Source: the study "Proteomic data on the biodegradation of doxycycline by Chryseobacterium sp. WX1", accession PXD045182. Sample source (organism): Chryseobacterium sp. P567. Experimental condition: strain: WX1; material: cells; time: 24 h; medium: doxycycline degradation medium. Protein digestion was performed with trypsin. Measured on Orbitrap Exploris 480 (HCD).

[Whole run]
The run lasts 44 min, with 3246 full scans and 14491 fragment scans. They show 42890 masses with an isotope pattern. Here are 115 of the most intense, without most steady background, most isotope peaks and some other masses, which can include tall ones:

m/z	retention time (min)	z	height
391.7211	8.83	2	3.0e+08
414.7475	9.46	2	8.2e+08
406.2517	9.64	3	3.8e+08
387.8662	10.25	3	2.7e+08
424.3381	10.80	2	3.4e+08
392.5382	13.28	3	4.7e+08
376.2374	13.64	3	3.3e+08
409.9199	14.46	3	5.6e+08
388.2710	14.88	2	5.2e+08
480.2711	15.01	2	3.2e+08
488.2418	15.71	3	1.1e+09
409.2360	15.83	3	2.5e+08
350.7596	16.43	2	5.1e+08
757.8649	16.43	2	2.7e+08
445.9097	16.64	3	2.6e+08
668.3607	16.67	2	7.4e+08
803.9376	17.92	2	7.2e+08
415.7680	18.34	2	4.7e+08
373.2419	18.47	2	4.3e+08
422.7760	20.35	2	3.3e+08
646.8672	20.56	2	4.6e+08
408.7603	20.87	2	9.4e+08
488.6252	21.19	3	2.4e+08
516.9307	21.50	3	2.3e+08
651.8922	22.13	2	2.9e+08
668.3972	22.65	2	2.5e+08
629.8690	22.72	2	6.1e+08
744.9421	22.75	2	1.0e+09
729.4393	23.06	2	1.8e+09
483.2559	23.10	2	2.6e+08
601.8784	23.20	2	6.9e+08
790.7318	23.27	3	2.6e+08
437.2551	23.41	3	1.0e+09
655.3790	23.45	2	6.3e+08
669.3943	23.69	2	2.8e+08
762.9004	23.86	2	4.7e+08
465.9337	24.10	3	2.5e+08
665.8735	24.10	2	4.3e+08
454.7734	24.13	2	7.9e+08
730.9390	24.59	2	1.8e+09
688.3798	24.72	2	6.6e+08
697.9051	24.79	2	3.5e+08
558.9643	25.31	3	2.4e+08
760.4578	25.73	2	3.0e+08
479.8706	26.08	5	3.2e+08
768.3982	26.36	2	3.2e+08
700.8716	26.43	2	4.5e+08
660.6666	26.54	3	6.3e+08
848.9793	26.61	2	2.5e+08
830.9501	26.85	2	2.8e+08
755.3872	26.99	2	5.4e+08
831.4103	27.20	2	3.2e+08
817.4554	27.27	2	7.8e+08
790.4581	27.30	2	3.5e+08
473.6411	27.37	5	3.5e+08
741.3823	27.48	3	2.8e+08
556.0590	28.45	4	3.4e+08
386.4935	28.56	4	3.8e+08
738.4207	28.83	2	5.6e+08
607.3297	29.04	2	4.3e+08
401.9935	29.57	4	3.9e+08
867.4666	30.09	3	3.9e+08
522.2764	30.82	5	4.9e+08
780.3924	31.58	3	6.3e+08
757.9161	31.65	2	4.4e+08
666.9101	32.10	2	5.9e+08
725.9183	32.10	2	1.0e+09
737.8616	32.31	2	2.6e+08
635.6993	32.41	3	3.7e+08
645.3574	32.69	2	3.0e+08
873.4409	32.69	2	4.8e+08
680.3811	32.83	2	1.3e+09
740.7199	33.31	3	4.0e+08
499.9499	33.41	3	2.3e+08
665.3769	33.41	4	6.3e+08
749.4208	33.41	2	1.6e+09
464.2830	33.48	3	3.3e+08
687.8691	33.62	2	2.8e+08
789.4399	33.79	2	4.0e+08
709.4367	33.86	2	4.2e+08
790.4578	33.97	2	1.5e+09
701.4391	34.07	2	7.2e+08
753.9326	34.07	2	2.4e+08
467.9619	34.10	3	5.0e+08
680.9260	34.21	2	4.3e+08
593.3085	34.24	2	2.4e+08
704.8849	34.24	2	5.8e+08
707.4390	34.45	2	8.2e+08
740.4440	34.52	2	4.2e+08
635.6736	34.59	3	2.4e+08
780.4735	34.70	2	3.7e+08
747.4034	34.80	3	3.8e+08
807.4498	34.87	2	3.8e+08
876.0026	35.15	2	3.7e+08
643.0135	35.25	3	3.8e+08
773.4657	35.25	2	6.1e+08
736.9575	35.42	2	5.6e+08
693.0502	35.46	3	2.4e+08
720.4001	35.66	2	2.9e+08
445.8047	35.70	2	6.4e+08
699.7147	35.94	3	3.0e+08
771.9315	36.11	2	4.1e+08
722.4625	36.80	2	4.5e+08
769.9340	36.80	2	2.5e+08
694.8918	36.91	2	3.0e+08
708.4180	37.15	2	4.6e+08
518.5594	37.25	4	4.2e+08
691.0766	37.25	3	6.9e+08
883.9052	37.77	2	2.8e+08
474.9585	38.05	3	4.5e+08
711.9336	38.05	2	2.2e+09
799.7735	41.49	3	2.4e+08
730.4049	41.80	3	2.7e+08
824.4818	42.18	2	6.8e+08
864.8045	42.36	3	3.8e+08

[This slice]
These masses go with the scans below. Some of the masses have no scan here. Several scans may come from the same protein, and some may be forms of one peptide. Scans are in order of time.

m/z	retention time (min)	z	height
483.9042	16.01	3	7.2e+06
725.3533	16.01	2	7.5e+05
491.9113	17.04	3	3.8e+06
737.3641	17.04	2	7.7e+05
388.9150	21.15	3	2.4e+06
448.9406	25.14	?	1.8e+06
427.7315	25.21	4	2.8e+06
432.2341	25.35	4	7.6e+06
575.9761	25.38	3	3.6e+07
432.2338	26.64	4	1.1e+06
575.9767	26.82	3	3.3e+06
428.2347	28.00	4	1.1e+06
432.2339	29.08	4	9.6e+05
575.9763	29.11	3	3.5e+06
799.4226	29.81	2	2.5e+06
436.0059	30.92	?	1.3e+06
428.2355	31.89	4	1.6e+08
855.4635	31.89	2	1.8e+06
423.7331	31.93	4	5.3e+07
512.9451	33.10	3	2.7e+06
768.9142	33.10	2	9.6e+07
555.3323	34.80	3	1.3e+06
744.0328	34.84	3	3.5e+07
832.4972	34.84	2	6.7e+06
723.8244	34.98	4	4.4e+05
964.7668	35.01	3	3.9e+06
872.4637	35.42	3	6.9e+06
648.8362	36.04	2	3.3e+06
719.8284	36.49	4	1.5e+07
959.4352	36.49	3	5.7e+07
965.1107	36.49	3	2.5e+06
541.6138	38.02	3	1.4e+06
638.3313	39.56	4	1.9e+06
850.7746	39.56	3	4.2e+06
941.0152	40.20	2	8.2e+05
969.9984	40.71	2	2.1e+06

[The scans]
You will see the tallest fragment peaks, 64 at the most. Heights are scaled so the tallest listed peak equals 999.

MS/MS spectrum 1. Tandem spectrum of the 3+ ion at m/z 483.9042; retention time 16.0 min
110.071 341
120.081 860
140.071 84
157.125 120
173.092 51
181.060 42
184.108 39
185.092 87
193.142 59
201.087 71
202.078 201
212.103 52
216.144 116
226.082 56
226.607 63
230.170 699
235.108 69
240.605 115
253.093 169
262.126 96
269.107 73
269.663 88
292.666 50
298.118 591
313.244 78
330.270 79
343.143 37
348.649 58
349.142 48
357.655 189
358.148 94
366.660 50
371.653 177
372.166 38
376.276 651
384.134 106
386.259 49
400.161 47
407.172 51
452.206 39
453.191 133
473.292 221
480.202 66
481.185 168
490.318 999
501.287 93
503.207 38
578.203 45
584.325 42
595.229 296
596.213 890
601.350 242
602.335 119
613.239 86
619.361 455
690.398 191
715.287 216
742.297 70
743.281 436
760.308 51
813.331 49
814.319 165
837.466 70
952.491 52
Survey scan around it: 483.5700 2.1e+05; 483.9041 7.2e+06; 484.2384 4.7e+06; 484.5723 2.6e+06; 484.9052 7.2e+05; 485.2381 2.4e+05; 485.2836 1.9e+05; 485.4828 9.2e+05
Assignment: QTMHDFAENK[TMT6plex]
Match confidence: very high
Marked peaks: 376.276 (y1+), 490.318 (y2+), 619.361 (y3+), 690.398 (y4+), 837.466 (y5+), 952.491 (y6+), 613.239 (b5+), 760.308 (b6+), 473.292 (y2-NH3+), 601.350 (y3-H2O+), 602.335 (y3-NH3+), 212.103 (b2-H2O+), 343.143 (b3-H2O+), 480.202 (b4-H2O+), 481.185 (b4-NH3+), 240.605 (b4-H2O++), 595.229 (b5-H2O+), 596.213 (b5-NH3+), 298.118 (b5-H2O++), 742.297 (b6-H2O+), 743.281 (b6-NH3+), 371.653 (b6-H2O++), 813.331 (b7-H2O+), 814.319 (b7-NH3+), 407.172 (b7-H2O++), 173.092 (internal AE-CO), 201.087 (internal AE), 253.093 (internal HD), 269.107 (internal MH), 384.134 (internal MHD), 400.161 (internal HDF), 110.071 (immonium H), 120.081 (immonium F), 230.170 (cleaved tag)

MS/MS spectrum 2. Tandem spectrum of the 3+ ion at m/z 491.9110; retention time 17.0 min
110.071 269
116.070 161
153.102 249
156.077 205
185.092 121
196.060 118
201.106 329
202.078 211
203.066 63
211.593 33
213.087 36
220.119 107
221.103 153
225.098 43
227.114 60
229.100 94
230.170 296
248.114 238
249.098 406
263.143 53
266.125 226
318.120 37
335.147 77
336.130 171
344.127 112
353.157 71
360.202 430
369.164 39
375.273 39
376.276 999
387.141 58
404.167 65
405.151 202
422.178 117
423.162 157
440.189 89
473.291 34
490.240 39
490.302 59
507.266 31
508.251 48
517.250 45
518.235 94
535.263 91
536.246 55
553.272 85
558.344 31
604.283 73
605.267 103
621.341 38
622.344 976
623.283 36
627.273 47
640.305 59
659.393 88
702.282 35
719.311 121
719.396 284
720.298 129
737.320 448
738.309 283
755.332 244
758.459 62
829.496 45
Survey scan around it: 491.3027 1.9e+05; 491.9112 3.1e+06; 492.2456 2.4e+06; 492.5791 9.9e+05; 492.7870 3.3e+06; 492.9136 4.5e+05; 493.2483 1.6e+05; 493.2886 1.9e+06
Assignment: QHSSLSDPMDK[TMT6plex]
Match confidence: very high
Marked peaks: 376.276 (y1+), 622.344 (y3+), 719.396 (y4+), 360.202 (y4++), 266.125 (b2+), 353.157 (b3+), 440.189 (b4+), 553.272 (b5+), 640.305 (b6+), 755.332 (b7+), 473.291 (y2-H2O+), 248.114 (b2-H2O+), 249.098 (b2-NH3+), 335.147 (b3-H2O+), 336.130 (b3-NH3+), 422.178 (b4-H2O+), 423.162 (b4-NH3+), 211.593 (b4-H2O++), 535.263 (b5-H2O+), 536.246 (b5-NH3+), 623.283 (b6-NH3+), 737.320 (b7-H2O+), 738.309 (b7-NH3+), 369.164 (b7-H2O++), 185.092 (internal DP-CO), 201.106 (internal PM-CO), 203.066 (internal SD), 213.087 (internal DP), 225.098 (internal HS), 229.100 (internal PM), 344.127 (internal DPM), 110.071 (immonium H), 230.170 (cleaved tag)

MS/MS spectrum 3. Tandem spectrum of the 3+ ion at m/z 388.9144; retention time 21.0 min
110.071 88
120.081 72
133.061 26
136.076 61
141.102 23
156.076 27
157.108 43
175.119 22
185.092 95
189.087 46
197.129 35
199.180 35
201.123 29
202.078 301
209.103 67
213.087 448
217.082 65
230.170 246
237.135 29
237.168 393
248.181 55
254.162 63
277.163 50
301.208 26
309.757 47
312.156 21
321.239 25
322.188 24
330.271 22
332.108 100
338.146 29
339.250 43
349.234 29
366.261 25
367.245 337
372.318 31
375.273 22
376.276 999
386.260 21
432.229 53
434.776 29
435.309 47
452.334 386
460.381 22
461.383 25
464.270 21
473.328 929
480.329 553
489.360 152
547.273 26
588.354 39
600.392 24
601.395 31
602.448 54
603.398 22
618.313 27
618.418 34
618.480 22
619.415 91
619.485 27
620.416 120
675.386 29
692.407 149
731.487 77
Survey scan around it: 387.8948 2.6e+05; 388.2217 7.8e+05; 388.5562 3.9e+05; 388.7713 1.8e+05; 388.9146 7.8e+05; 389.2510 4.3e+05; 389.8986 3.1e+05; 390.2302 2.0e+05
Assignment: RPLLPDPK[TMT6plex]
Match confidence: very high
Marked peaks: 376.276 (y1+), 473.328 (y2+), 237.168 (y2++), 588.354 (y3+), 254.162 (b2+), 367.245 (b3+), 480.329 (b4+), 692.407 (b6+), 237.135 (b2-NH3+), 349.234 (b3-H2O+), 175.119 (b3-H2O++), 675.386 (b6-NH3+), 339.250 (a3+), 452.334 (a4+), 185.092 (internal PD-CO), 213.087 (internal PD), 230.170 (cleaved tag)

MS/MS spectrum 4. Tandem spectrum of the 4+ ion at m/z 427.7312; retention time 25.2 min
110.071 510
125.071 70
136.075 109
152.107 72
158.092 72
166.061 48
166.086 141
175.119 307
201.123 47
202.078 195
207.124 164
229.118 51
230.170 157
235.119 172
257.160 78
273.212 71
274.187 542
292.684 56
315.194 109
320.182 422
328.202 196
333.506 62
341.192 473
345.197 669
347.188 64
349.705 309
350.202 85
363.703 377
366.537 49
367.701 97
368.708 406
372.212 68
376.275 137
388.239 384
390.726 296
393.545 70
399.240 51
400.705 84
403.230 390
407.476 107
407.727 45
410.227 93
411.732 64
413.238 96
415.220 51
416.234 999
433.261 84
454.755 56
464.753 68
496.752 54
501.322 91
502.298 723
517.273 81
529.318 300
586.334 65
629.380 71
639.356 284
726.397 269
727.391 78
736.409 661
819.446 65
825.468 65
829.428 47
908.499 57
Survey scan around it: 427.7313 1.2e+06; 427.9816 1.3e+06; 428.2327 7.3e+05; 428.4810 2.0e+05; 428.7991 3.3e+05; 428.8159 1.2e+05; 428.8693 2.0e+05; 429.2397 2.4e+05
Assignment: [TMT6plex]-DALT[Dehydrated]NVM[Oxidation]PHVEVR
Match confidence: high
Marked peaks: 175.119 (y1+), 274.187 (y2+), 403.230 (y3+), 502.298 (y4+), 639.356 (y5+), 320.182 (y5++), 736.409 (y6+), 368.708 (y6++), 345.197 (b1+), 416.234 (b2+), 529.318 (b3+), 726.397 (b5+), 825.468 (b6+), 158.092 (y1-NH3+), 257.160 (y2-NH3+), 819.446 (y7-CH4SO+), 908.499 (b7-CH4SO+), 388.239 (a2+), 501.322 (a3+), 411.732 (prec-CH4SO++++), 201.123 (internal VE-CO), 207.124 (internal PH-CO), 229.118 (internal VE), 235.119 (internal PH), 110.071 (immonium H), 230.170 (cleaved tag)

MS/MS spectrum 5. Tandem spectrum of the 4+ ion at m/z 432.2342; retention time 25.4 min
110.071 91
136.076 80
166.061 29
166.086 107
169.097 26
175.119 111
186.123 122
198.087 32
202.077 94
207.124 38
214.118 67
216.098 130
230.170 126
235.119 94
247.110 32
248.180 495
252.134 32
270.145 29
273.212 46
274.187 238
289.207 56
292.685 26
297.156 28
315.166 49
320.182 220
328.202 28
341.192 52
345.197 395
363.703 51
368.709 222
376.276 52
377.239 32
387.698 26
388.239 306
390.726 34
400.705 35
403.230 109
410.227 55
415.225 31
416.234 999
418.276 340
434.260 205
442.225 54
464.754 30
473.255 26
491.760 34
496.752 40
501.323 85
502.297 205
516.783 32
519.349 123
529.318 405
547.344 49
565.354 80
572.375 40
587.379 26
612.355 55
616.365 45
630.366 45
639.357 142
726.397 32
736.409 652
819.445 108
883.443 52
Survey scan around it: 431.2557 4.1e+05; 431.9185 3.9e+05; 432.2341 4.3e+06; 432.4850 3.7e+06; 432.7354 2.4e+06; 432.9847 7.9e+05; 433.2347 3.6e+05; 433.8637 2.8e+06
Relative to scan 4, this peptide measures about 18.01 Da heavier. Shared peaks include that scan's y1+, y2+, y3+, y4+, y5+, y5++, y6+ and y6++.
Assignment: [TMT6plex]-DALTNVM[Oxidation]PHVEVR
Match confidence: very high
Marked peaks: 175.119 (y1+), 274.187 (y2+), 403.230 (y3+), 502.297 (y4+), 639.357 (y5+), 320.182 (y5++), 736.409 (y6+), 368.709 (y6++), 883.443 (y7+), 442.225 (y7++), 491.760 (y8++), 345.197 (b1+), 416.234 (b2+), 529.318 (b3+), 630.366 (b4+), 819.445 (y7-CH4SO+), 410.227 (y7-CH4SO++), 612.355 (b4-H2O+), 726.397 (b5-H2O+), 388.239 (a2+), 501.323 (a3+), 186.123 (internal NV-CO), 198.087 (internal TN-H2O), 207.124 (internal PH-CO), 214.118 (internal NV), 216.098 (internal TN), 235.119 (internal PH), 247.110 (internal VM[Oxidation]), 297.156 (internal TNV-H2O), 315.166 (internal TNV), 110.071 (immonium H), 230.170 (cleaved tag)

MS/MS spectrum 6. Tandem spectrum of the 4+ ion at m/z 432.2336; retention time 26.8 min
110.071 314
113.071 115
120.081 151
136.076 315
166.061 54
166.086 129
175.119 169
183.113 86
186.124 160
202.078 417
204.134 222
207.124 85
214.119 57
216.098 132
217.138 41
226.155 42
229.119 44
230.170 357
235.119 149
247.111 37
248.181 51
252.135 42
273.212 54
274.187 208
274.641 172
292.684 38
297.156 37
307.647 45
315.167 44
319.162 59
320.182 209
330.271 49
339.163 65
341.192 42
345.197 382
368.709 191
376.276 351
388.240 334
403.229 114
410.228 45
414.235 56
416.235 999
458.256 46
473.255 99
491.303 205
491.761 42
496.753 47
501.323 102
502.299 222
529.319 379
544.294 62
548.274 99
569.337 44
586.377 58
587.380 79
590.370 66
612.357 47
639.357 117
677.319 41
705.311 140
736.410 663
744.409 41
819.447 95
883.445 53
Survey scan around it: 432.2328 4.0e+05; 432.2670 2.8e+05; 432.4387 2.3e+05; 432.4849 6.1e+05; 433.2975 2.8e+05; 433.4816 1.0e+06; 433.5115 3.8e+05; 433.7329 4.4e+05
The same precursor as scan 5. The peaks in common include scan 5's y3+, y4+, y5+, y5++, y6+, y6++, y7+ and y8++.
Assignment: [TMT6plex]-DALTNVM[Oxidation]PHVEVR
Match confidence: very high
Marked peaks: 175.119 (y1+), 274.187 (y2+), 403.229 (y3+), 502.299 (y4+), 639.357 (y5+), 320.182 (y5++), 736.410 (y6+), 368.709 (y6++), 883.445 (y7+), 491.761 (y8++), 345.197 (b1+), 416.235 (b2+), 529.319 (b3+), 744.409 (b5+), 819.447 (y7-CH4SO+), 612.357 (b4-H2O+), 388.240 (a2+), 501.323 (a3+), 186.124 (internal NV-CO), 207.124 (internal PH-CO), 214.119 (internal NV), 216.098 (internal TN), 229.119 (internal VE), 235.119 (internal PH), 247.111 (internal VM[Oxidation]), 297.156 (internal TNV-H2O), 315.167 (internal TNV), 110.071 (immonium H), 230.170 (cleaved tag)

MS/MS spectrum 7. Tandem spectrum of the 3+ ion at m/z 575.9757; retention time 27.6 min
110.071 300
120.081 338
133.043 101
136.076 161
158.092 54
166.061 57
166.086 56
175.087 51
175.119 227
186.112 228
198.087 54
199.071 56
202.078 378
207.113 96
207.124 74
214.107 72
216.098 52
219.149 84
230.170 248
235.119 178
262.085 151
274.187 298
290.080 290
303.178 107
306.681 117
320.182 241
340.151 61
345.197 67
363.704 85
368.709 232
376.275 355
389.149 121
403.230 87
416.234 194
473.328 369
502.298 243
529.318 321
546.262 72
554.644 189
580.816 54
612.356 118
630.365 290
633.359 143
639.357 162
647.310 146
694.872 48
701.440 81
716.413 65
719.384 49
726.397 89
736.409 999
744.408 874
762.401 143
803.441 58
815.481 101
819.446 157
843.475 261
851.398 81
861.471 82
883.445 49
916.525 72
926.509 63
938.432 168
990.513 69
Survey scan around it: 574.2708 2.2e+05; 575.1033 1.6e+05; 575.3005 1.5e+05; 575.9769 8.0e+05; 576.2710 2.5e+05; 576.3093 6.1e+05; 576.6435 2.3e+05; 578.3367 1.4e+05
The same neutral mass as scan 6, in a different charge state. Recurring here: that scan's y2+, y3+, y4+, y5+, y5++, y6+, y6++ and y7+.
Assignment: [TMT6plex]-DALTNVM[Oxidation]PHVEVR
Match confidence: very high
Marked peaks: 175.119 (y1+), 274.187 (y2+), 403.230 (y3+), 502.298 (y4+), 639.357 (y5+), 320.182 (y5++), 736.409 (y6+), 368.709 (y6++), 883.445 (y7+), 345.197 (b1+), 416.234 (b2+), 529.318 (b3+), 630.365 (b4+), 744.408 (b5+), 843.475 (b6+), 990.513 (b7+), 158.092 (y1-NH3+), 719.384 (y6-NH3+), 819.446 (y7-CH4SO+), 612.356 (b4-H2O+), 726.397 (b5-H2O+), 926.509 (b7-CH4SO+), 716.413 (a5+), 815.481 (a6+), 554.644 (prec-CH4SO+++), 198.087 (internal TN-H2O), 207.124 (internal PH-CO), 216.098 (internal TN), 235.119 (internal PH), 110.071 (immonium H), 230.170 (cleaved tag)

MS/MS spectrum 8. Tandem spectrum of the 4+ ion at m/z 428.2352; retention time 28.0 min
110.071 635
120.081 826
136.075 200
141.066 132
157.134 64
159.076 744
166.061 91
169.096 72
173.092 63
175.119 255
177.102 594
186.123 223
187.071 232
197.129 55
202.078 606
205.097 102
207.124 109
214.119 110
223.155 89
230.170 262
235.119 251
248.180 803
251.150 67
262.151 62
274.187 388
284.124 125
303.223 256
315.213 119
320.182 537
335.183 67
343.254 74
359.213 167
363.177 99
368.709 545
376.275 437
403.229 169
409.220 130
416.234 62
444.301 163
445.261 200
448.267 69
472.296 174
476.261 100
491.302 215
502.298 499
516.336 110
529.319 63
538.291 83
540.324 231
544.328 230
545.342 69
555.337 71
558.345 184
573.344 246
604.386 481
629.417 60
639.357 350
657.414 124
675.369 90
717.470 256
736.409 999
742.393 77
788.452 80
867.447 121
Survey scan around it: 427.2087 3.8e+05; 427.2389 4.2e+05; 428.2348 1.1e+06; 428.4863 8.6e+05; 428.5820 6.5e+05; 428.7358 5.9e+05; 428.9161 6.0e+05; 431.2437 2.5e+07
Compared with scan 7, the neutral mass is about 15.99 Da lighter. The peaks in common include that scan's y1+, y2+, y3+, y4+, y5+, y5++, y6+ and y6++. Shifted by that mass: that scan's y7+ to 867.447.
Assignment: [TMT6plex]-DALTNVMPHVEVR
Match confidence: very high
Marked peaks: 175.119 (y1+), 274.187 (y2+), 403.229 (y3+), 502.298 (y4+), 639.357 (y5+), 320.182 (y5++), 736.409 (y6+), 368.709 (y6++), 867.447 (y7+), 416.234 (b2+), 529.319 (b3+), 110.071 (immonium H), 230.170 (cleaved tag)

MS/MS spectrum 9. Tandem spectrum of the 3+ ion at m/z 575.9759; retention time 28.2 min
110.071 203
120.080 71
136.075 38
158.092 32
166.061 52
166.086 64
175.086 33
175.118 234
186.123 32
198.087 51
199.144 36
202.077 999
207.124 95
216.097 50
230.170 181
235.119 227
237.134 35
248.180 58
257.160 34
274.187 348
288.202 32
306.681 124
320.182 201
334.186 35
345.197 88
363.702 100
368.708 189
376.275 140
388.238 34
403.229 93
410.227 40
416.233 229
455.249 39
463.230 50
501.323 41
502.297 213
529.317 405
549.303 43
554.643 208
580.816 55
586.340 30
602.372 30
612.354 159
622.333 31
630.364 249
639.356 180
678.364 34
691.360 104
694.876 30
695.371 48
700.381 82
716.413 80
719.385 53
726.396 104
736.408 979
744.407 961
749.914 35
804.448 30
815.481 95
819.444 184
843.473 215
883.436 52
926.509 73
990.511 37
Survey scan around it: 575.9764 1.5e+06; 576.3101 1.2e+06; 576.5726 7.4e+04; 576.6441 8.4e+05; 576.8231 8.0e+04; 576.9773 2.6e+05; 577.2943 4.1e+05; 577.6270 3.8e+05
The same neutral mass as scan 6, at another charge. Recurring here: that scan's y2+, y3+, y4+, y5+, y5++, y6+, y6++ and y7+.
Assignment: [TMT6plex]-DALTNVM[Oxidation]PHVEVR
Match confidence: very high
Marked peaks: 175.118 (y1+), 274.187 (y2+), 403.229 (y3+), 502.297 (y4+), 639.356 (y5+), 320.182 (y5++), 736.408 (y6+), 368.708 (y6++), 883.436 (y7+), 691.360 (y12++), 345.197 (b1+), 416.233 (b2+), 529.317 (b3+), 630.364 (b4+), 744.407 (b5+), 843.473 (b6+), 990.511 (b7+), 158.092 (y1-NH3+), 257.160 (y2-NH3+), 622.333 (y5-NH3+), 719.385 (y6-NH3+), 819.444 (y7-CH4SO+), 612.354 (b4-H2O+), 726.396 (b5-H2O+), 926.509 (b7-CH4SO+), 388.238 (a2+), 501.323 (a3+), 602.372 (a4+), 716.413 (a5+), 815.481 (a6+), 554.643 (prec-CH4SO+++), 198.087 (internal TN-H2O), 207.124 (internal PH-CO), 216.097 (internal TN), 235.119 (internal PH), 237.134 (internal HV), 334.186 (internal PHV), 463.230 (internal PHVE), 110.071 (immonium H), 230.170 (cleaved tag)

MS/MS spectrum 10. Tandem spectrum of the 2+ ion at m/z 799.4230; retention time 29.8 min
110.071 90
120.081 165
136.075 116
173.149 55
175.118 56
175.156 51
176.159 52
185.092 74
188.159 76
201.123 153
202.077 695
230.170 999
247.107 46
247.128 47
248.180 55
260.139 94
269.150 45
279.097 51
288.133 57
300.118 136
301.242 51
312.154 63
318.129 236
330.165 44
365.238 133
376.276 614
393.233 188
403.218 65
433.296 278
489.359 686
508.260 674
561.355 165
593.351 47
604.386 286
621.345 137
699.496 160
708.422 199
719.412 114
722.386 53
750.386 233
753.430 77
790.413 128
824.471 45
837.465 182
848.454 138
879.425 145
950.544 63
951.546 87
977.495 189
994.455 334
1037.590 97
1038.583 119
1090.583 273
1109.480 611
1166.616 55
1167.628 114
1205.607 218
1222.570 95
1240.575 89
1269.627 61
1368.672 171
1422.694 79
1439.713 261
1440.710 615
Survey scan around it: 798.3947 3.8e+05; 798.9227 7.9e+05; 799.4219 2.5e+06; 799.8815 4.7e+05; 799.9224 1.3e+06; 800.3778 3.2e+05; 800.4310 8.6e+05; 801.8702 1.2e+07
Assignment: [TMT6plex]-YDIEEDDLK[TMT6plex]
Match confidence: very high
Marked peaks: 376.276 (y1+), 489.359 (y2+), 604.386 (y3+), 719.412 (y4+), 848.454 (y5+), 977.495 (y6+), 1090.583 (y7+), 1205.607 (y8+), 393.233 (b1+), 508.260 (b2+), 621.345 (b3+), 750.386 (b4+), 879.425 (b5+), 994.455 (b6+), 1109.480 (b7+), 1222.570 (b8+), 365.238 (a1+), 593.351 (a3+), 790.413 (prec-H2O++), 136.075 (immonium Y), 230.170 (cleaved tag)

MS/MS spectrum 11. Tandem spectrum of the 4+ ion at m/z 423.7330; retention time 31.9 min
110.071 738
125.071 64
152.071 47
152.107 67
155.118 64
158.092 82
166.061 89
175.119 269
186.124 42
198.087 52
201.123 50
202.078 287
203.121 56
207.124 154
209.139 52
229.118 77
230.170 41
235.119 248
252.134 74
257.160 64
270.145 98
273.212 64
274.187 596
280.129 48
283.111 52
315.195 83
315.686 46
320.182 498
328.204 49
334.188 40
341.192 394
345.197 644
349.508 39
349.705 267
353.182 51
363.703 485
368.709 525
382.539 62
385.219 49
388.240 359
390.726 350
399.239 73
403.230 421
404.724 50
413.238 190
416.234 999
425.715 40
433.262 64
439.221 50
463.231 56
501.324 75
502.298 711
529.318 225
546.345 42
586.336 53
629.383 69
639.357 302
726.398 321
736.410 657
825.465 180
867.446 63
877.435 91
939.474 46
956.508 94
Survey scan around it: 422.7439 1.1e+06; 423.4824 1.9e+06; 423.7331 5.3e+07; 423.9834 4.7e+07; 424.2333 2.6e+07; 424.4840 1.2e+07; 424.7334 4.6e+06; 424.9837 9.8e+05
Against scan 4, the neutral mass is about 15.99 Da lighter. Recurring here: that scan's y1+, y2+, y3+, y4+, y5+, y5++, y6+ and y6++.
Assignment: [TMT6plex]-DALT[Dehydrated]NVMPHVEVR
Match confidence: high
Marked peaks: 175.119 (y1+), 274.187 (y2+), 403.230 (y3+), 502.298 (y4+), 639.357 (y5+), 320.182 (y5++), 736.410 (y6+), 368.709 (y6++), 867.446 (y7+), 345.197 (b1+), 416.234 (b2+), 529.318 (b3+), 726.398 (b5+), 825.465 (b6+), 956.508 (b7+), 158.092 (y1-NH3+), 257.160 (y2-NH3+), 385.219 (y3-H2O+), 425.715 (y7-NH3++), 939.474 (b7-NH3+), 388.240 (a2+), 501.324 (a3+), 198.087 (internal T[Dehydrated]N), 201.123 (internal VE-CO), 207.124 (internal PH-CO), 229.118 (internal VE), 235.119 (internal PH), 334.188 (internal PHV), 463.231 (internal PHVE), 110.071 (immonium H), 230.170 (cleaved tag)

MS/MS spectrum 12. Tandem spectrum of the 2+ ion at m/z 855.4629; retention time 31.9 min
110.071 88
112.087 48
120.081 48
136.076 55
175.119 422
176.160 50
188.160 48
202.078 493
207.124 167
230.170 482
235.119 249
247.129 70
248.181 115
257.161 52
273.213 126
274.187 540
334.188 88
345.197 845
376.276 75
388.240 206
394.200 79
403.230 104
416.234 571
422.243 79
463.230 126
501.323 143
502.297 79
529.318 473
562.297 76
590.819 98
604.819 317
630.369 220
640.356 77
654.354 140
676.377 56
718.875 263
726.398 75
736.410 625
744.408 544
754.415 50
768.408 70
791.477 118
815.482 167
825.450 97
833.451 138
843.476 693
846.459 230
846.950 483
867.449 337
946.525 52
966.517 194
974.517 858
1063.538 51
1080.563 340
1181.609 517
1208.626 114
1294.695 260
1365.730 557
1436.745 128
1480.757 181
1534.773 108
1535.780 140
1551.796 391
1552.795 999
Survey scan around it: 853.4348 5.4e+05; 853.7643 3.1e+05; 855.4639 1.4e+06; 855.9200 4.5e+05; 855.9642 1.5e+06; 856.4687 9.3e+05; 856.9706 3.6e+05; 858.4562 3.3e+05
Same neutral mass as scan 8, in a different charge state, but 4 min later. Recurring here: that scan's b2+, b3+, y1+, y2+, y3+, y4+, y6+ and y7+.
Assignment: [TMT6plex]-DALTNVMPHVEVR
Match confidence: very high
Marked peaks: 175.119 (y1+), 274.187 (y2+), 403.230 (y3+), 502.297 (y4+), 736.410 (y6+), 867.449 (y7+), 966.517 (y8+), 1080.563 (y9+), 1181.609 (y10+), 1294.695 (y11+), 1365.730 (y12+), 345.197 (b1+), 416.234 (b2+), 529.318 (b3+), 630.369 (b4+), 744.408 (b5+), 843.476 (b6+), 974.517 (b7+), 1208.626 (b9+), 604.819 (b9++), 654.354 (b10++), 1436.745 (b11+), 718.875 (b11++), 768.408 (b12++), 257.161 (y2-NH3+), 1063.538 (y9-NH3+), 726.398 (b5-H2O+), 388.240 (a2+), 501.323 (a3+), 815.482 (a6+), 946.525 (a7+), 846.459 (prec-H2O++), 846.950 (prec-NH3++), 207.124 (internal PH-CO), 235.119 (internal PH), 334.188 (internal PHV), 463.230 (internal PHVE), 562.297 (internal PHVEV), 110.071 (immonium H), 112.087 (immonium R-NH3), 230.170 (cleaved tag)

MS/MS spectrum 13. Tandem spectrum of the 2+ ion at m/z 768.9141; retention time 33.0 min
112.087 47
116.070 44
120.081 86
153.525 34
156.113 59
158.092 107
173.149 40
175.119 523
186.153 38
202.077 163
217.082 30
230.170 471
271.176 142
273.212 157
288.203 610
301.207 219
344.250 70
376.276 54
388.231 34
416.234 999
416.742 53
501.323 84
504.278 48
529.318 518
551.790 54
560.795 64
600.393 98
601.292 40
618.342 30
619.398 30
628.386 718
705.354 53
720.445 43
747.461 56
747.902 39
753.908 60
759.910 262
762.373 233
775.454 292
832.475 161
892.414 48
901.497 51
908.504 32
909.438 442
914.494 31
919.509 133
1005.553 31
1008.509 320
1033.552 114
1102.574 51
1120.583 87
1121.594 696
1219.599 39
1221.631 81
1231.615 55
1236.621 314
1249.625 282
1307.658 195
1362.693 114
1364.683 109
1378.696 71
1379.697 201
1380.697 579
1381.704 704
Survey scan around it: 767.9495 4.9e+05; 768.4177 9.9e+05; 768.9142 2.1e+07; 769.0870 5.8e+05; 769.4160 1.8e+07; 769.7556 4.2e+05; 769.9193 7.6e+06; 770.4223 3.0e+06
Assignment: [TMT6plex]-ADLVFGSNSELR
Match confidence: very high
Marked peaks: 175.119 (y1+), 288.203 (y2+), 504.278 (y4+), 705.354 (y6+), 762.373 (y7+), 909.438 (y8+), 1008.509 (y9+), 1121.594 (y10+), 1236.621 (y11+), 301.207 (b1+), 416.234 (b2+), 529.318 (b3+), 628.386 (b4+), 775.454 (b5+), 832.475 (b6+), 919.509 (b7+), 1033.552 (b8+), 1120.583 (b9+), 1249.625 (b10+), 158.092 (y1-NH3+), 271.176 (y2-NH3+), 601.292 (y5-NH3+), 892.414 (y8-NH3+), 1219.599 (y11-NH3+), 901.497 (b7-H2O+), 1102.574 (b9-H2O+), 1231.615 (b10-H2O+), 273.212 (a1+), 501.323 (a3+), 600.393 (a4+), 747.461 (a5+), 1005.553 (a8+), 1221.631 (a10+), 759.910 (prec-H2O++), 217.082 (internal SE), 112.087 (immonium R-NH3), 120.081 (immonium F), 230.170 (cleaved tag)

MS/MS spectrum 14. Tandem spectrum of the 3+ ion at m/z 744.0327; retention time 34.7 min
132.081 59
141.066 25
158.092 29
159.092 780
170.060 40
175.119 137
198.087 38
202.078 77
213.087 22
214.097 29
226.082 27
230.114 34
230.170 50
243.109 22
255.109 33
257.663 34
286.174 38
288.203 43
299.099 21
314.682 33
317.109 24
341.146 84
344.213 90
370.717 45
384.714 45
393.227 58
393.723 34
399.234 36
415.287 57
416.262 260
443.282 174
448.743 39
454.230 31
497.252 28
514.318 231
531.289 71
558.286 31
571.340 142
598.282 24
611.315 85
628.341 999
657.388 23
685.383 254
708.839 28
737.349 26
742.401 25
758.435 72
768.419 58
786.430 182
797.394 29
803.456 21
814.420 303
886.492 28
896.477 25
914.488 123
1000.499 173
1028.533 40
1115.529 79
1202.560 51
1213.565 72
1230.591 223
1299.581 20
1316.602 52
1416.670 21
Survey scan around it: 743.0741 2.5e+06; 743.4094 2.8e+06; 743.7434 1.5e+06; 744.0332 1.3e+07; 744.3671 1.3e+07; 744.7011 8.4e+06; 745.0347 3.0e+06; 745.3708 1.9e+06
Assignment: [TMT6plex]-NVAGGGTQNSDWWPDQLR
Match confidence: very high
Marked peaks: 175.119 (y1+), 288.203 (y2+), 416.262 (y3+), 531.289 (y4+), 628.341 (y5+), 814.420 (y6+), 1000.499 (y7+), 1115.529 (y8+), 1202.560 (y9+), 1316.602 (y10+), 344.213 (b1+), 443.282 (b2+), 514.318 (b3+), 571.340 (b4+), 685.383 (b6+), 786.430 (b7+), 914.488 (b8+), 1028.533 (b9+), 1230.591 (b11+), 1416.670 (b12+), 158.092 (y1-NH3+), 399.234 (y3-NH3+), 611.315 (y5-NH3+), 797.394 (y6-NH3+), 1299.581 (y10-NH3+), 768.419 (b7-H2O+), 896.477 (b8-H2O+), 1213.565 (b11-NH3+), 415.287 (a2+), 657.388 (a6+), 758.435 (a7+), 886.492 (a8+), 213.087 (internal PD), 230.114 (internal TQ), 243.109 (internal QN), 299.099 (internal NSD-H2O), 317.109 (internal NSD), 341.146 (internal PDQ), 454.230 (internal PDQL), 159.092 (immonium W), 230.170 (cleaved tag)

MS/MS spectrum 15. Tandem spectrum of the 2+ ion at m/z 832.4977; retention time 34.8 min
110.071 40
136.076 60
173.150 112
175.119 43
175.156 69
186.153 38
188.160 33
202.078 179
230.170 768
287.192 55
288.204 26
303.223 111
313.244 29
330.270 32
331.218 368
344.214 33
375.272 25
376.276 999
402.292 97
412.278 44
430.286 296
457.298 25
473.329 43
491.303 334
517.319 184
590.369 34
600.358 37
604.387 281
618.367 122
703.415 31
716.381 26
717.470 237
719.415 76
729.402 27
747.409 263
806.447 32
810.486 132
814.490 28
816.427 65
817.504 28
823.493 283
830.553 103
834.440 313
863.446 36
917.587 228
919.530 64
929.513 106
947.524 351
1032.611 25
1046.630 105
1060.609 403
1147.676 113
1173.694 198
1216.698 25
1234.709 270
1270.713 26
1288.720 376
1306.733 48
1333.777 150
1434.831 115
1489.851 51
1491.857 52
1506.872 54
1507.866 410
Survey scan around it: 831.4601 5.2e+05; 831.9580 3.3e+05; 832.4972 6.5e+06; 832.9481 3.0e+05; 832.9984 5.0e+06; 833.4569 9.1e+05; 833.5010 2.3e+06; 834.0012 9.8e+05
Assignment: [TMT6plex]-TVSTESLLIDK[TMT6plex]
Match confidence: very high
Marked peaks: 376.276 (y1+), 491.303 (y2+), 604.387 (y3+), 717.470 (y4+), 830.553 (y5+), 917.587 (y6+), 1046.630 (y7+), 1147.676 (y8+), 1234.709 (y9+), 1333.777 (y10+), 331.218 (b1+), 430.286 (b2+), 517.319 (b3+), 618.367 (b4+), 747.409 (b5+), 834.440 (b6+), 947.524 (b7+), 1060.609 (b8+), 1173.694 (b9+), 1288.720 (b10+), 1216.698 (y9-H2O+), 412.278 (b2-H2O+), 600.358 (b4-H2O+), 729.402 (b5-H2O+), 816.427 (b6-H2O+), 929.513 (b7-H2O+), 1270.713 (b10-H2O+), 303.223 (a1+), 402.292 (a2+), 590.369 (a4+), 719.415 (a5+), 806.447 (a6+), 919.530 (a7+), 1032.611 (a8+), 823.493 (prec-H2O++), 230.170 (cleaved tag)

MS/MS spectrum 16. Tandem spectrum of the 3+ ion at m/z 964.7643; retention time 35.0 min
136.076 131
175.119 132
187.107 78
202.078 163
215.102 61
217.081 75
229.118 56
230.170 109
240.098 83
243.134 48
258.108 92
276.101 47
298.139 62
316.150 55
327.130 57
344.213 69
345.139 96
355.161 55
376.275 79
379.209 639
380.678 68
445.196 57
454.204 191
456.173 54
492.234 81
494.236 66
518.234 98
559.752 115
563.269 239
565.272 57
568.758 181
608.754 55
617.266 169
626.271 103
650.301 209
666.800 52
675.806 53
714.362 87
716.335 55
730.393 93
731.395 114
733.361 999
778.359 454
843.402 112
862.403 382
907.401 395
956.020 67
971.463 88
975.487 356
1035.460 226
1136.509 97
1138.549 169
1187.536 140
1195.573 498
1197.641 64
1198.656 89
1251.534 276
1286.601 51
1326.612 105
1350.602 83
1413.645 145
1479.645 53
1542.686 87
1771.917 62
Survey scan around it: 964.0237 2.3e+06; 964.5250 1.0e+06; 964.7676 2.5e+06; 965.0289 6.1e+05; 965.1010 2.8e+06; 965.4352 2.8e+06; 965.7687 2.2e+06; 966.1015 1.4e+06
Assignment: [TMT6plex]-M[Oxidation]DASQEQTDVESMGYLEPAADGFR
Match confidence: very high
Marked peaks: 175.119 (y1+), 379.209 (y3+), 494.236 (y4+), 565.272 (y5+), 733.361 (y7+), 862.403 (y8+), 975.487 (y9+), 1138.549 (y10+), 1195.573 (y11+), 1326.612 (y12+), 1413.645 (y13+), 1542.686 (y14+), 492.234 (b2+), 563.269 (b3+), 650.301 (b4+), 778.359 (b5+), 907.401 (b6+), 1035.460 (b7+), 1136.509 (b8+), 1251.534 (b9+), 1350.602 (b10+), 1479.645 (b11+), 716.335 (y7-NH3+), 714.362 (b5-CH4SO+), 843.402 (b6-CH4SO+), 971.463 (b7-CH4SO+), 1187.536 (b9-CH4SO+), 1286.601 (b10-CH4SO+), 187.107 (internal DV-CO), 215.102 (internal DV), 217.081 (internal TD), 229.118 (internal VE), 240.098 (internal QE-H2O), 243.134 (internal LE), 258.108 (internal QE), 276.101 (internal SMG), 298.139 (internal EPA), 316.150 (internal TDV), 327.130 (internal SQE-H2O), 345.139 (internal SQE), 355.161 (internal PAAD), 136.076 (immonium Y), 230.170 (cleaved tag)

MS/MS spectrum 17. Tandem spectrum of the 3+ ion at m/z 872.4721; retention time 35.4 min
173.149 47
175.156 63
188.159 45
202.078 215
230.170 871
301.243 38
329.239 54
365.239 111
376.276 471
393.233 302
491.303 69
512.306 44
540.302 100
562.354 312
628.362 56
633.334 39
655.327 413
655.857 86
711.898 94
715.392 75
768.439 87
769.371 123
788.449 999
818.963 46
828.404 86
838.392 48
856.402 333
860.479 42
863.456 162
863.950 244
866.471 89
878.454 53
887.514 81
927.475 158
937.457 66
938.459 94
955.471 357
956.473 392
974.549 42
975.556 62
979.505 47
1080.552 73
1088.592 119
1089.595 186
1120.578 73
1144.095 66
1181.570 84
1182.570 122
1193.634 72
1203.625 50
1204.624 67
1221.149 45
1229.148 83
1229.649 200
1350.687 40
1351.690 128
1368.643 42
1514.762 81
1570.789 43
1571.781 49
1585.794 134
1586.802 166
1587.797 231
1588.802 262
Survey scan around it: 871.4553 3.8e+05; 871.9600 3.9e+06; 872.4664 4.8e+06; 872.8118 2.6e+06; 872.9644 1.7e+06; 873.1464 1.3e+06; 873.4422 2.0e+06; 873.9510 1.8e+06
Assignment: [TMT6plex]-VSEEYK[TMT6plex]DILTTYSHDK[TMT6plex]
Match confidence: high
Marked peaks: 376.276 (y1+), 491.303 (y2+), 628.362 (y3+), 715.392 (y4+), 878.454 (y5+), 979.505 (y6+), 1080.552 (y7+), 1193.634 (y8+), 1144.095 (y15++), 329.239 (b1+), 711.898 (b8++), 768.439 (b9++), 818.963 (b10++), 1120.578 (b15++), 860.479 (b11-H2O++), 301.243 (a1+), 866.471 (prec-H2O+++), 230.170 (cleaved tag)

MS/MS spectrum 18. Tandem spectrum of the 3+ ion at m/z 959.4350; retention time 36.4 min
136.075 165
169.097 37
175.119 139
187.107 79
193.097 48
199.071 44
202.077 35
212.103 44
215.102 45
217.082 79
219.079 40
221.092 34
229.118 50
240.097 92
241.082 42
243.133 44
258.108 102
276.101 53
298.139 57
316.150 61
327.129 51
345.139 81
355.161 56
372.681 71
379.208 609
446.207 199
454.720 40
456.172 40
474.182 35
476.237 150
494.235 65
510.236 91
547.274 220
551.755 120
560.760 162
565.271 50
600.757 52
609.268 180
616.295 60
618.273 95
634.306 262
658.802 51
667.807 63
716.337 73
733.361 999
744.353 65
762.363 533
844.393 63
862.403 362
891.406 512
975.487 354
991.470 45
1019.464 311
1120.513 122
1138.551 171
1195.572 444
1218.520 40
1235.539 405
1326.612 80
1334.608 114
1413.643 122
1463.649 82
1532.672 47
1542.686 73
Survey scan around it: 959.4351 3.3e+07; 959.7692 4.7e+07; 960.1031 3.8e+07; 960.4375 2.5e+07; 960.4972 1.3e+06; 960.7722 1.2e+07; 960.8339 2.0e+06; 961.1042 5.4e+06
Against scan 16, the neutral mass is about 15.99 Da lighter. The peaks in common include that scan's y7+, y8+, y9+, y10+, y11+, y12+, y13+ and y14+. Moved by the same mass: that scan's b2+ to 476.237, b3+ to 547.274, b4+ to 634.306, b5+ to 762.363, b6+ to 891.406.
Assignment: [TMT6plex]-MDASQEQTDVESMGYLEPAADGFR
Match confidence: very high
Marked peaks: 175.119 (y1+), 379.208 (y3+), 494.235 (y4+), 565.271 (y5+), 733.361 (y7+), 862.403 (y8+), 975.487 (y9+), 1138.551 (y10+), 1195.572 (y11+), 1326.612 (y12+), 1413.643 (y13+), 1542.686 (y14+), 476.237 (b2+), 547.274 (b3+), 634.306 (b4+), 762.363 (b5+), 891.406 (b6+), 1019.464 (b7+), 1120.513 (b8+), 1235.539 (b9+), 1334.608 (b10+), 1463.649 (b11+), 716.337 (y7-NH3+), 844.393 (y8-H2O+), 616.295 (b4-H2O+), 744.353 (b5-H2O+), 1218.520 (b9-NH3+), 1532.672 (b12-H2O+), 991.470 (a7+), 169.097 (internal PA), 187.107 (internal DV-CO), 193.097 (internal GY-CO), 199.071 (internal TD-H2O), 215.102 (internal DV), 217.082 (internal TD), 219.079 (internal SM), 221.092 (internal GY), 229.118 (internal VE), 240.097 (internal QE-H2O), 243.133 (internal LE), 258.108 (internal QE), 276.101 (internal SMG), 298.139 (internal EPA), 316.150 (internal TDV), 327.129 (internal SQE-H2O), 345.139 (internal SQE), 355.161 (internal PAAD), 474.182 (internal EQTD), 136.075 (immonium Y)

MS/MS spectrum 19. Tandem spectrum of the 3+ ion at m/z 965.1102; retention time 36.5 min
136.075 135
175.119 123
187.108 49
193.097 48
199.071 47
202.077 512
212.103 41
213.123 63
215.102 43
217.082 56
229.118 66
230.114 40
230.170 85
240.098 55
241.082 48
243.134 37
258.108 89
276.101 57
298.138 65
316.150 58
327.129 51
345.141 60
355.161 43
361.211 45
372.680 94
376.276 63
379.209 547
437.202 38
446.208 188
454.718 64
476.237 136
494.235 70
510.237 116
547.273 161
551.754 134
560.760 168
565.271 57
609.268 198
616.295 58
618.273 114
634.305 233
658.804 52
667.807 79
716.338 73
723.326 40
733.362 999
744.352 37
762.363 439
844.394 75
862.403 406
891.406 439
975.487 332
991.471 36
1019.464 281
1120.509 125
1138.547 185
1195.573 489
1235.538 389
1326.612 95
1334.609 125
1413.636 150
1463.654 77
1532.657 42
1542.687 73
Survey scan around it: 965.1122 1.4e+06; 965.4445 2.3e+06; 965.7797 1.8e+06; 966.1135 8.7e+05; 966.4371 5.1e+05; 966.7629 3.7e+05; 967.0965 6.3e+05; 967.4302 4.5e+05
Assignment: [TMT6plex]-MDASQEQTDVESM[Oxidation]GYLEPAADGFR isolated at M+1
Match confidence: high
Marked peaks: 175.119 (y1+), 379.209 (y3+), 494.235 (y4+), 565.271 (y5+), 733.362 (y7+), 862.403 (y8+), 975.487 (y9+), 1138.547 (y10+), 1195.573 (y11+), 361.211 (b1+), 476.237 (b2+), 547.273 (b3+), 634.305 (b4+), 762.363 (b5+), 891.406 (b6+), 1019.464 (b7+), 1120.509 (b8+), 1235.538 (b9+), 1334.609 (b10+), 1463.654 (b11+), 716.338 (y7-NH3+), 844.394 (y8-H2O+), 616.295 (b4-H2O+), 744.352 (b5-H2O+), 1532.657 (b12-H2O+), 991.471 (a7+), 187.108 (internal DV-CO), 199.071 (internal TD-H2O), 212.103 (internal QT-H2O), 215.102 (internal DV), 217.082 (internal TD), 229.118 (internal VE), 230.114 (internal QT), 240.098 (internal QE-H2O), 243.134 (internal LE), 258.108 (internal QE), 298.138 (internal EPA), 316.150 (internal TDV), 327.129 (internal SQE-H2O), 345.141 (internal SQE), 355.161 (internal PAAD), 136.075 (immonium Y), 230.170 (cleaved tag)

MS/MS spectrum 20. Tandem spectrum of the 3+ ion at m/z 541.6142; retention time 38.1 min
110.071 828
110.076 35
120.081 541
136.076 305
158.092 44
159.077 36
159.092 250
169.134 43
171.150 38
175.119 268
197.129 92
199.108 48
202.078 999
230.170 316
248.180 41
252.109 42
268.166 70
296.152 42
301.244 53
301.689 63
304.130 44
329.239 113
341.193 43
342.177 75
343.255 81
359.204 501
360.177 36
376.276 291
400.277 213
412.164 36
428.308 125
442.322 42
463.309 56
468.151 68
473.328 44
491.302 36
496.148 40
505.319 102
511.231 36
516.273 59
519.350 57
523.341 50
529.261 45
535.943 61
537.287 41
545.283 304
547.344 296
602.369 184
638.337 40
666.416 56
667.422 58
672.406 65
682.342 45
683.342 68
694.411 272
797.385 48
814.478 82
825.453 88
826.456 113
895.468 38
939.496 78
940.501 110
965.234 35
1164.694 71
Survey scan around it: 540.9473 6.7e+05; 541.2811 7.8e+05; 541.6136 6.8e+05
Assignment: [TMT6plex]-VAFFMNHWPSR isolated at M+2
Match confidence: high
Marked peaks: 175.119 (y1+), 359.204 (y3+), 545.283 (y4+), 682.342 (y5+), 329.239 (b1+), 400.277 (b2+), 547.344 (b3+), 694.411 (b4+), 825.453 (b5+), 939.496 (b6+), 158.092 (y1-NH3+), 341.193 (y3-H2O+), 342.177 (y3-NH3+), 301.244 (a1+), 519.350 (a3+), 666.416 (a4+), 252.109 (internal NH), 110.071 (immonium H), 120.081 (immonium F), 159.092 (immonium W), 230.170 (cleaved tag), 667.422 (a4+ isotope), 683.342 (y5+ isotope), 826.456 (b5+ isotope), 940.501 (b6+ isotope)

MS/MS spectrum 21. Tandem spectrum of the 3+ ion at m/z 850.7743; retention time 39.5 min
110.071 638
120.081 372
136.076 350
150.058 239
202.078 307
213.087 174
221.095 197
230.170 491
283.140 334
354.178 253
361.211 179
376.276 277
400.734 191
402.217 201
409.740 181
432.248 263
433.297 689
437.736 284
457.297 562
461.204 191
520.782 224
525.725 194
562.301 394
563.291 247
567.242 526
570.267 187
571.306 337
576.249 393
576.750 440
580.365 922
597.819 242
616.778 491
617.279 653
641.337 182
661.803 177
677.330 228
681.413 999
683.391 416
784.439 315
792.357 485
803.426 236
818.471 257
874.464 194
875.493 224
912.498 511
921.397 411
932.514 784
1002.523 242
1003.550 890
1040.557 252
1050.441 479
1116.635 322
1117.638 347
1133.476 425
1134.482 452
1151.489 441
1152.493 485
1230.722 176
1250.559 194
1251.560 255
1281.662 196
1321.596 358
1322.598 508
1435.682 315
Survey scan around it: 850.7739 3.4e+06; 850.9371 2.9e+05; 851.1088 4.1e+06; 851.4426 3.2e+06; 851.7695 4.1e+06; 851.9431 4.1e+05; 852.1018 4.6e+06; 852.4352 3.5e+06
Assignment: [TMT6plex]-MAMNDEETVALIAGGHTFGK[TMT6plex]
Match confidence: very high
Marked peaks: 376.276 (y1+), 433.297 (y2+), 580.365 (y3+), 681.413 (y4+), 818.471 (y5+), 409.740 (y5++), 875.493 (y6+), 932.514 (y7+), 1003.550 (y8+), 1116.635 (y9+), 361.211 (b1+), 432.248 (b2+), 563.291 (b3+), 677.330 (b4+), 792.357 (b5+), 921.397 (b6+), 1050.441 (b7+), 1151.489 (b8+), 1250.559 (b9+), 1321.596 (b10+), 400.734 (y5-H2O++), 1133.476 (b8-H2O+), 110.071 (immonium H), 120.081 (immonium F), 230.170 (cleaved tag), 1117.638 (y9+ isotope), 1134.482 (b8-H2O+ isotope), 1152.493 (b8+ isotope), 1251.560 (b9+ isotope), 1322.598 (b10+ isotope)

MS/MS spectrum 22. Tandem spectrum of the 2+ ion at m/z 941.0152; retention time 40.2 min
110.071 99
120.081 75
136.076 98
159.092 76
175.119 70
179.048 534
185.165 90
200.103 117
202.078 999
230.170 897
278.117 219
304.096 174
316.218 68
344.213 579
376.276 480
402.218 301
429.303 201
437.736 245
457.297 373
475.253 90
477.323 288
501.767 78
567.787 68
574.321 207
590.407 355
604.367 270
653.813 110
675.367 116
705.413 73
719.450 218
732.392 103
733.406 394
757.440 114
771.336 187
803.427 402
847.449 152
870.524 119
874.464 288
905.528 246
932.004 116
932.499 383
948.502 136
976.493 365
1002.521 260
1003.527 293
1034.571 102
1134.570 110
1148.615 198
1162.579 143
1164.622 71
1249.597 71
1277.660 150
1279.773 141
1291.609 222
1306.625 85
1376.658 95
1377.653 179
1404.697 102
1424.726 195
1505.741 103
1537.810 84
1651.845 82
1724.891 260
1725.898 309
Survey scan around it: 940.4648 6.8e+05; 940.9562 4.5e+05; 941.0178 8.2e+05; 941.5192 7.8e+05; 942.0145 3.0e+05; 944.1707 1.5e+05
Assignment: [TMT6plex]-NLFENEWELTK[TMT6plex]
Match confidence: very high
Marked peaks: 376.276 (y1+), 477.323 (y2+), 590.407 (y3+), 719.450 (y4+), 905.528 (y5+), 1034.571 (y6+), 1148.615 (y7+), 1277.660 (y8+), 1424.726 (y9+), 1537.810 (y10+), 344.213 (b1+), 457.297 (b2+), 604.367 (b3+), 733.406 (b4+), 847.449 (b5+), 976.493 (b6+), 1162.579 (b7+), 1291.609 (b8+), 1404.697 (b9+), 1505.741 (b10+), 316.218 (a1+), 429.303 (a2+), 705.413 (a4+), 948.502 (a6+), 932.004 (prec-H2O++), 932.499 (prec-NH3++), 120.081 (immonium F), 159.092 (immonium W), 230.170 (cleaved tag)

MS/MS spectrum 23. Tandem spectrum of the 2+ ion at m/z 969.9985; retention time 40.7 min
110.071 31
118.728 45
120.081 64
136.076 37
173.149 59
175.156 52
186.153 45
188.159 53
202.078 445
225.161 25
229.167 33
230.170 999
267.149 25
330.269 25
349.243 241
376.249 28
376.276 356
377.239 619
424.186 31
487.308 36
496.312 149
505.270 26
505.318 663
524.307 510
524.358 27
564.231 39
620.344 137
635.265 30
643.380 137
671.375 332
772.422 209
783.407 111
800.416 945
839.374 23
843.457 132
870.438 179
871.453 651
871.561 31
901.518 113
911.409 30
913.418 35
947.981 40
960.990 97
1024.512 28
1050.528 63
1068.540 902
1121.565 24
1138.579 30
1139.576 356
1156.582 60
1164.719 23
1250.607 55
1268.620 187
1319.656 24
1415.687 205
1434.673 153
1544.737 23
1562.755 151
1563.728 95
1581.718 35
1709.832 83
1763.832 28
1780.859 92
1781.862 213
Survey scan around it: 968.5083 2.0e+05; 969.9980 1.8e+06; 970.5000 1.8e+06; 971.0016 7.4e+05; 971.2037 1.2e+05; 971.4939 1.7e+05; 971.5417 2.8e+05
Assignment: [TMT6plex]-FFFEAPTSYDEK[TMT6plex]
Match confidence: very high
Marked peaks: 376.276 (y1+), 505.318 (y2+), 620.344 (y3+), 783.407 (y4+), 870.438 (y5+), 1068.540 (y7+), 1139.576 (y8+), 1268.620 (y9+), 1415.687 (y10+), 1562.755 (y11+), 377.239 (b1+), 524.307 (b2+), 671.375 (b3+), 800.416 (b4+), 871.453 (b5+), 1156.582 (b8+), 1319.656 (b9+), 1434.673 (b10+), 1563.728 (b11+), 487.308 (y2-H2O+), 1050.528 (y7-H2O+), 1121.565 (y8-H2O+), 1250.607 (y9-H2O+), 1544.737 (y11-H2O+), 1138.579 (b8-H2O+), 349.243 (a1+), 496.312 (a2+), 643.380 (a3+), 772.422 (a4+), 843.457 (a5+), 960.990 (prec-H2O++), 424.186 (internal FFE), 564.231 (internal PTSYD), 120.081 (immonium F), 136.076 (immonium Y), 230.170 (cleaved tag)

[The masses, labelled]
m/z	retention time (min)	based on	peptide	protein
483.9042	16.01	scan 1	QTMHDFAENK[TMT6plex]	gltX
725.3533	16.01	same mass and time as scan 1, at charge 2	QTMHDFAENK[TMT6plex]	gltX
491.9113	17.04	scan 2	QHSSLSDPMDK[TMT6plex]	katG
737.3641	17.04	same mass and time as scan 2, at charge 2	QHSSLSDPMDK[TMT6plex]	katG
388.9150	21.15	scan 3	RPLLPDPK[TMT6plex]	rpsG
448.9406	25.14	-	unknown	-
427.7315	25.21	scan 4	[TMT6plex]-DALT[Dehydrated]NVM[Oxidation]PHVEVR	rpsG
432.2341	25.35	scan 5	[TMT6plex]-DALTNVM[Oxidation]PHVEVR	rpsG
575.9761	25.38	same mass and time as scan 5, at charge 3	[TMT6plex]-DALTNVM[Oxidation]PHVEVR	rpsG
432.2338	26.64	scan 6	[TMT6plex]-DALTNVM[Oxidation]PHVEVR	rpsG
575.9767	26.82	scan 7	[TMT6plex]-DALTNVM[Oxidation]PHVEVR	rpsG
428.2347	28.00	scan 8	[TMT6plex]-DALTNVMPHVEVR	rpsG
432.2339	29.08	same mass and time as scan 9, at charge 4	[TMT6plex]-DALTNVM[Oxidation]PHVEVR	rpsG
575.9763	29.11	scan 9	[TMT6plex]-DALTNVM[Oxidation]PHVEVR	rpsG
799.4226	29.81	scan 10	[TMT6plex]-YDIEEDDLK[TMT6plex]	rpoN
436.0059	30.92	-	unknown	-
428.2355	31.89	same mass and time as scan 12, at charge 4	[TMT6plex]-DALTNVMPHVEVR	rpsG
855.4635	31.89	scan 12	[TMT6plex]-DALTNVMPHVEVR	rpsG
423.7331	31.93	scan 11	[TMT6plex]-DALT[Dehydrated]NVMPHVEVR	rpsG
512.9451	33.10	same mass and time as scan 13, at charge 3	[TMT6plex]-ADLVFGSNSELR	katG
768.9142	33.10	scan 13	[TMT6plex]-ADLVFGSNSELR	katG
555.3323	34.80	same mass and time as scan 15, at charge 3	[TMT6plex]-TVSTESLLIDK[TMT6plex]	katG
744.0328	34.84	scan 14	[TMT6plex]-NVAGGGTQNSDWWPDQLR	katG
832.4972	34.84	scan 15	[TMT6plex]-TVSTESLLIDK[TMT6plex]	katG
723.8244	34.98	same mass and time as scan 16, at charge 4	[TMT6plex]-M[Oxidation]DASQEQTDVESMGYLEPAADGFR	katG
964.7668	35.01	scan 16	[TMT6plex]-M[Oxidation]DASQEQTDVESMGYLEPAADGFR	katG
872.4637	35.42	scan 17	[TMT6plex]-VSEEYK[TMT6plex]DILTTYSHDK[TMT6plex]	rpoN
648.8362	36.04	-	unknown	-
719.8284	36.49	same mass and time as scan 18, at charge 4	[TMT6plex]-MDASQEQTDVESMGYLEPAADGFR	katG
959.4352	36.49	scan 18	[TMT6plex]-MDASQEQTDVESMGYLEPAADGFR	katG
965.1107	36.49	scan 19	[TMT6plex]-MDASQEQTDVESM[Oxidation]GYLEPAADGFR isolated at M+1	katG
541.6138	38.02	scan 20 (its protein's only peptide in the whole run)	[TMT6plex]-VAFFMNHWPSR isolated at M+2	Endonuclease (A0A411DRA8) (rests on one peptide)
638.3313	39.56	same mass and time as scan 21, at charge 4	[TMT6plex]-MAMNDEETVALIAGGHTFGK[TMT6plex]	katG
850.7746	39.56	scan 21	[TMT6plex]-MAMNDEETVALIAGGHTFGK[TMT6plex]	katG
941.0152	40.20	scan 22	[TMT6plex]-NLFENEWELTK[TMT6plex]	katG
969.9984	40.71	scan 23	[TMT6plex]-FFFEAPTSYDEK[TMT6plex]	gltX

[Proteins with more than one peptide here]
- Scans 1 and 23: 2 peptides of Glutamate--tRNA ligase (gltX, A0AAD1DV95, Chryseobacterium indologenes). These scans cover residues 401-412 and 445-454 of its 502 residues.
- Scans 2, 13, 14, 15, 16, 18, 19, 21 and 22: 7 peptides of Catalase-peroxidase (katG, A0A411DK29, Chryseobacterium indologenes). These scans cover residues 21-38, 44-54, 275-294, 355-365, 590-613, 621-631 and 713-724 of its 759 residues.
- Scans 3, 4, 5, 6, 7, 8, 9, 11 and 12: 2 peptides of Small ribosomal subunit protein uS7 (rpsG, A0A1Z3W7D7, Chryseobacterium indologenes). These scans cover residues 9-16 and 66-78 of its 158 residues.
- Scans 10 and 17: 2 peptides of RNA polymerase sigma-54 factor (rpoN, A0A411DJT4, Chryseobacterium indologenes). These scans cover residues 239-247 and 302-317 of its 487 residues.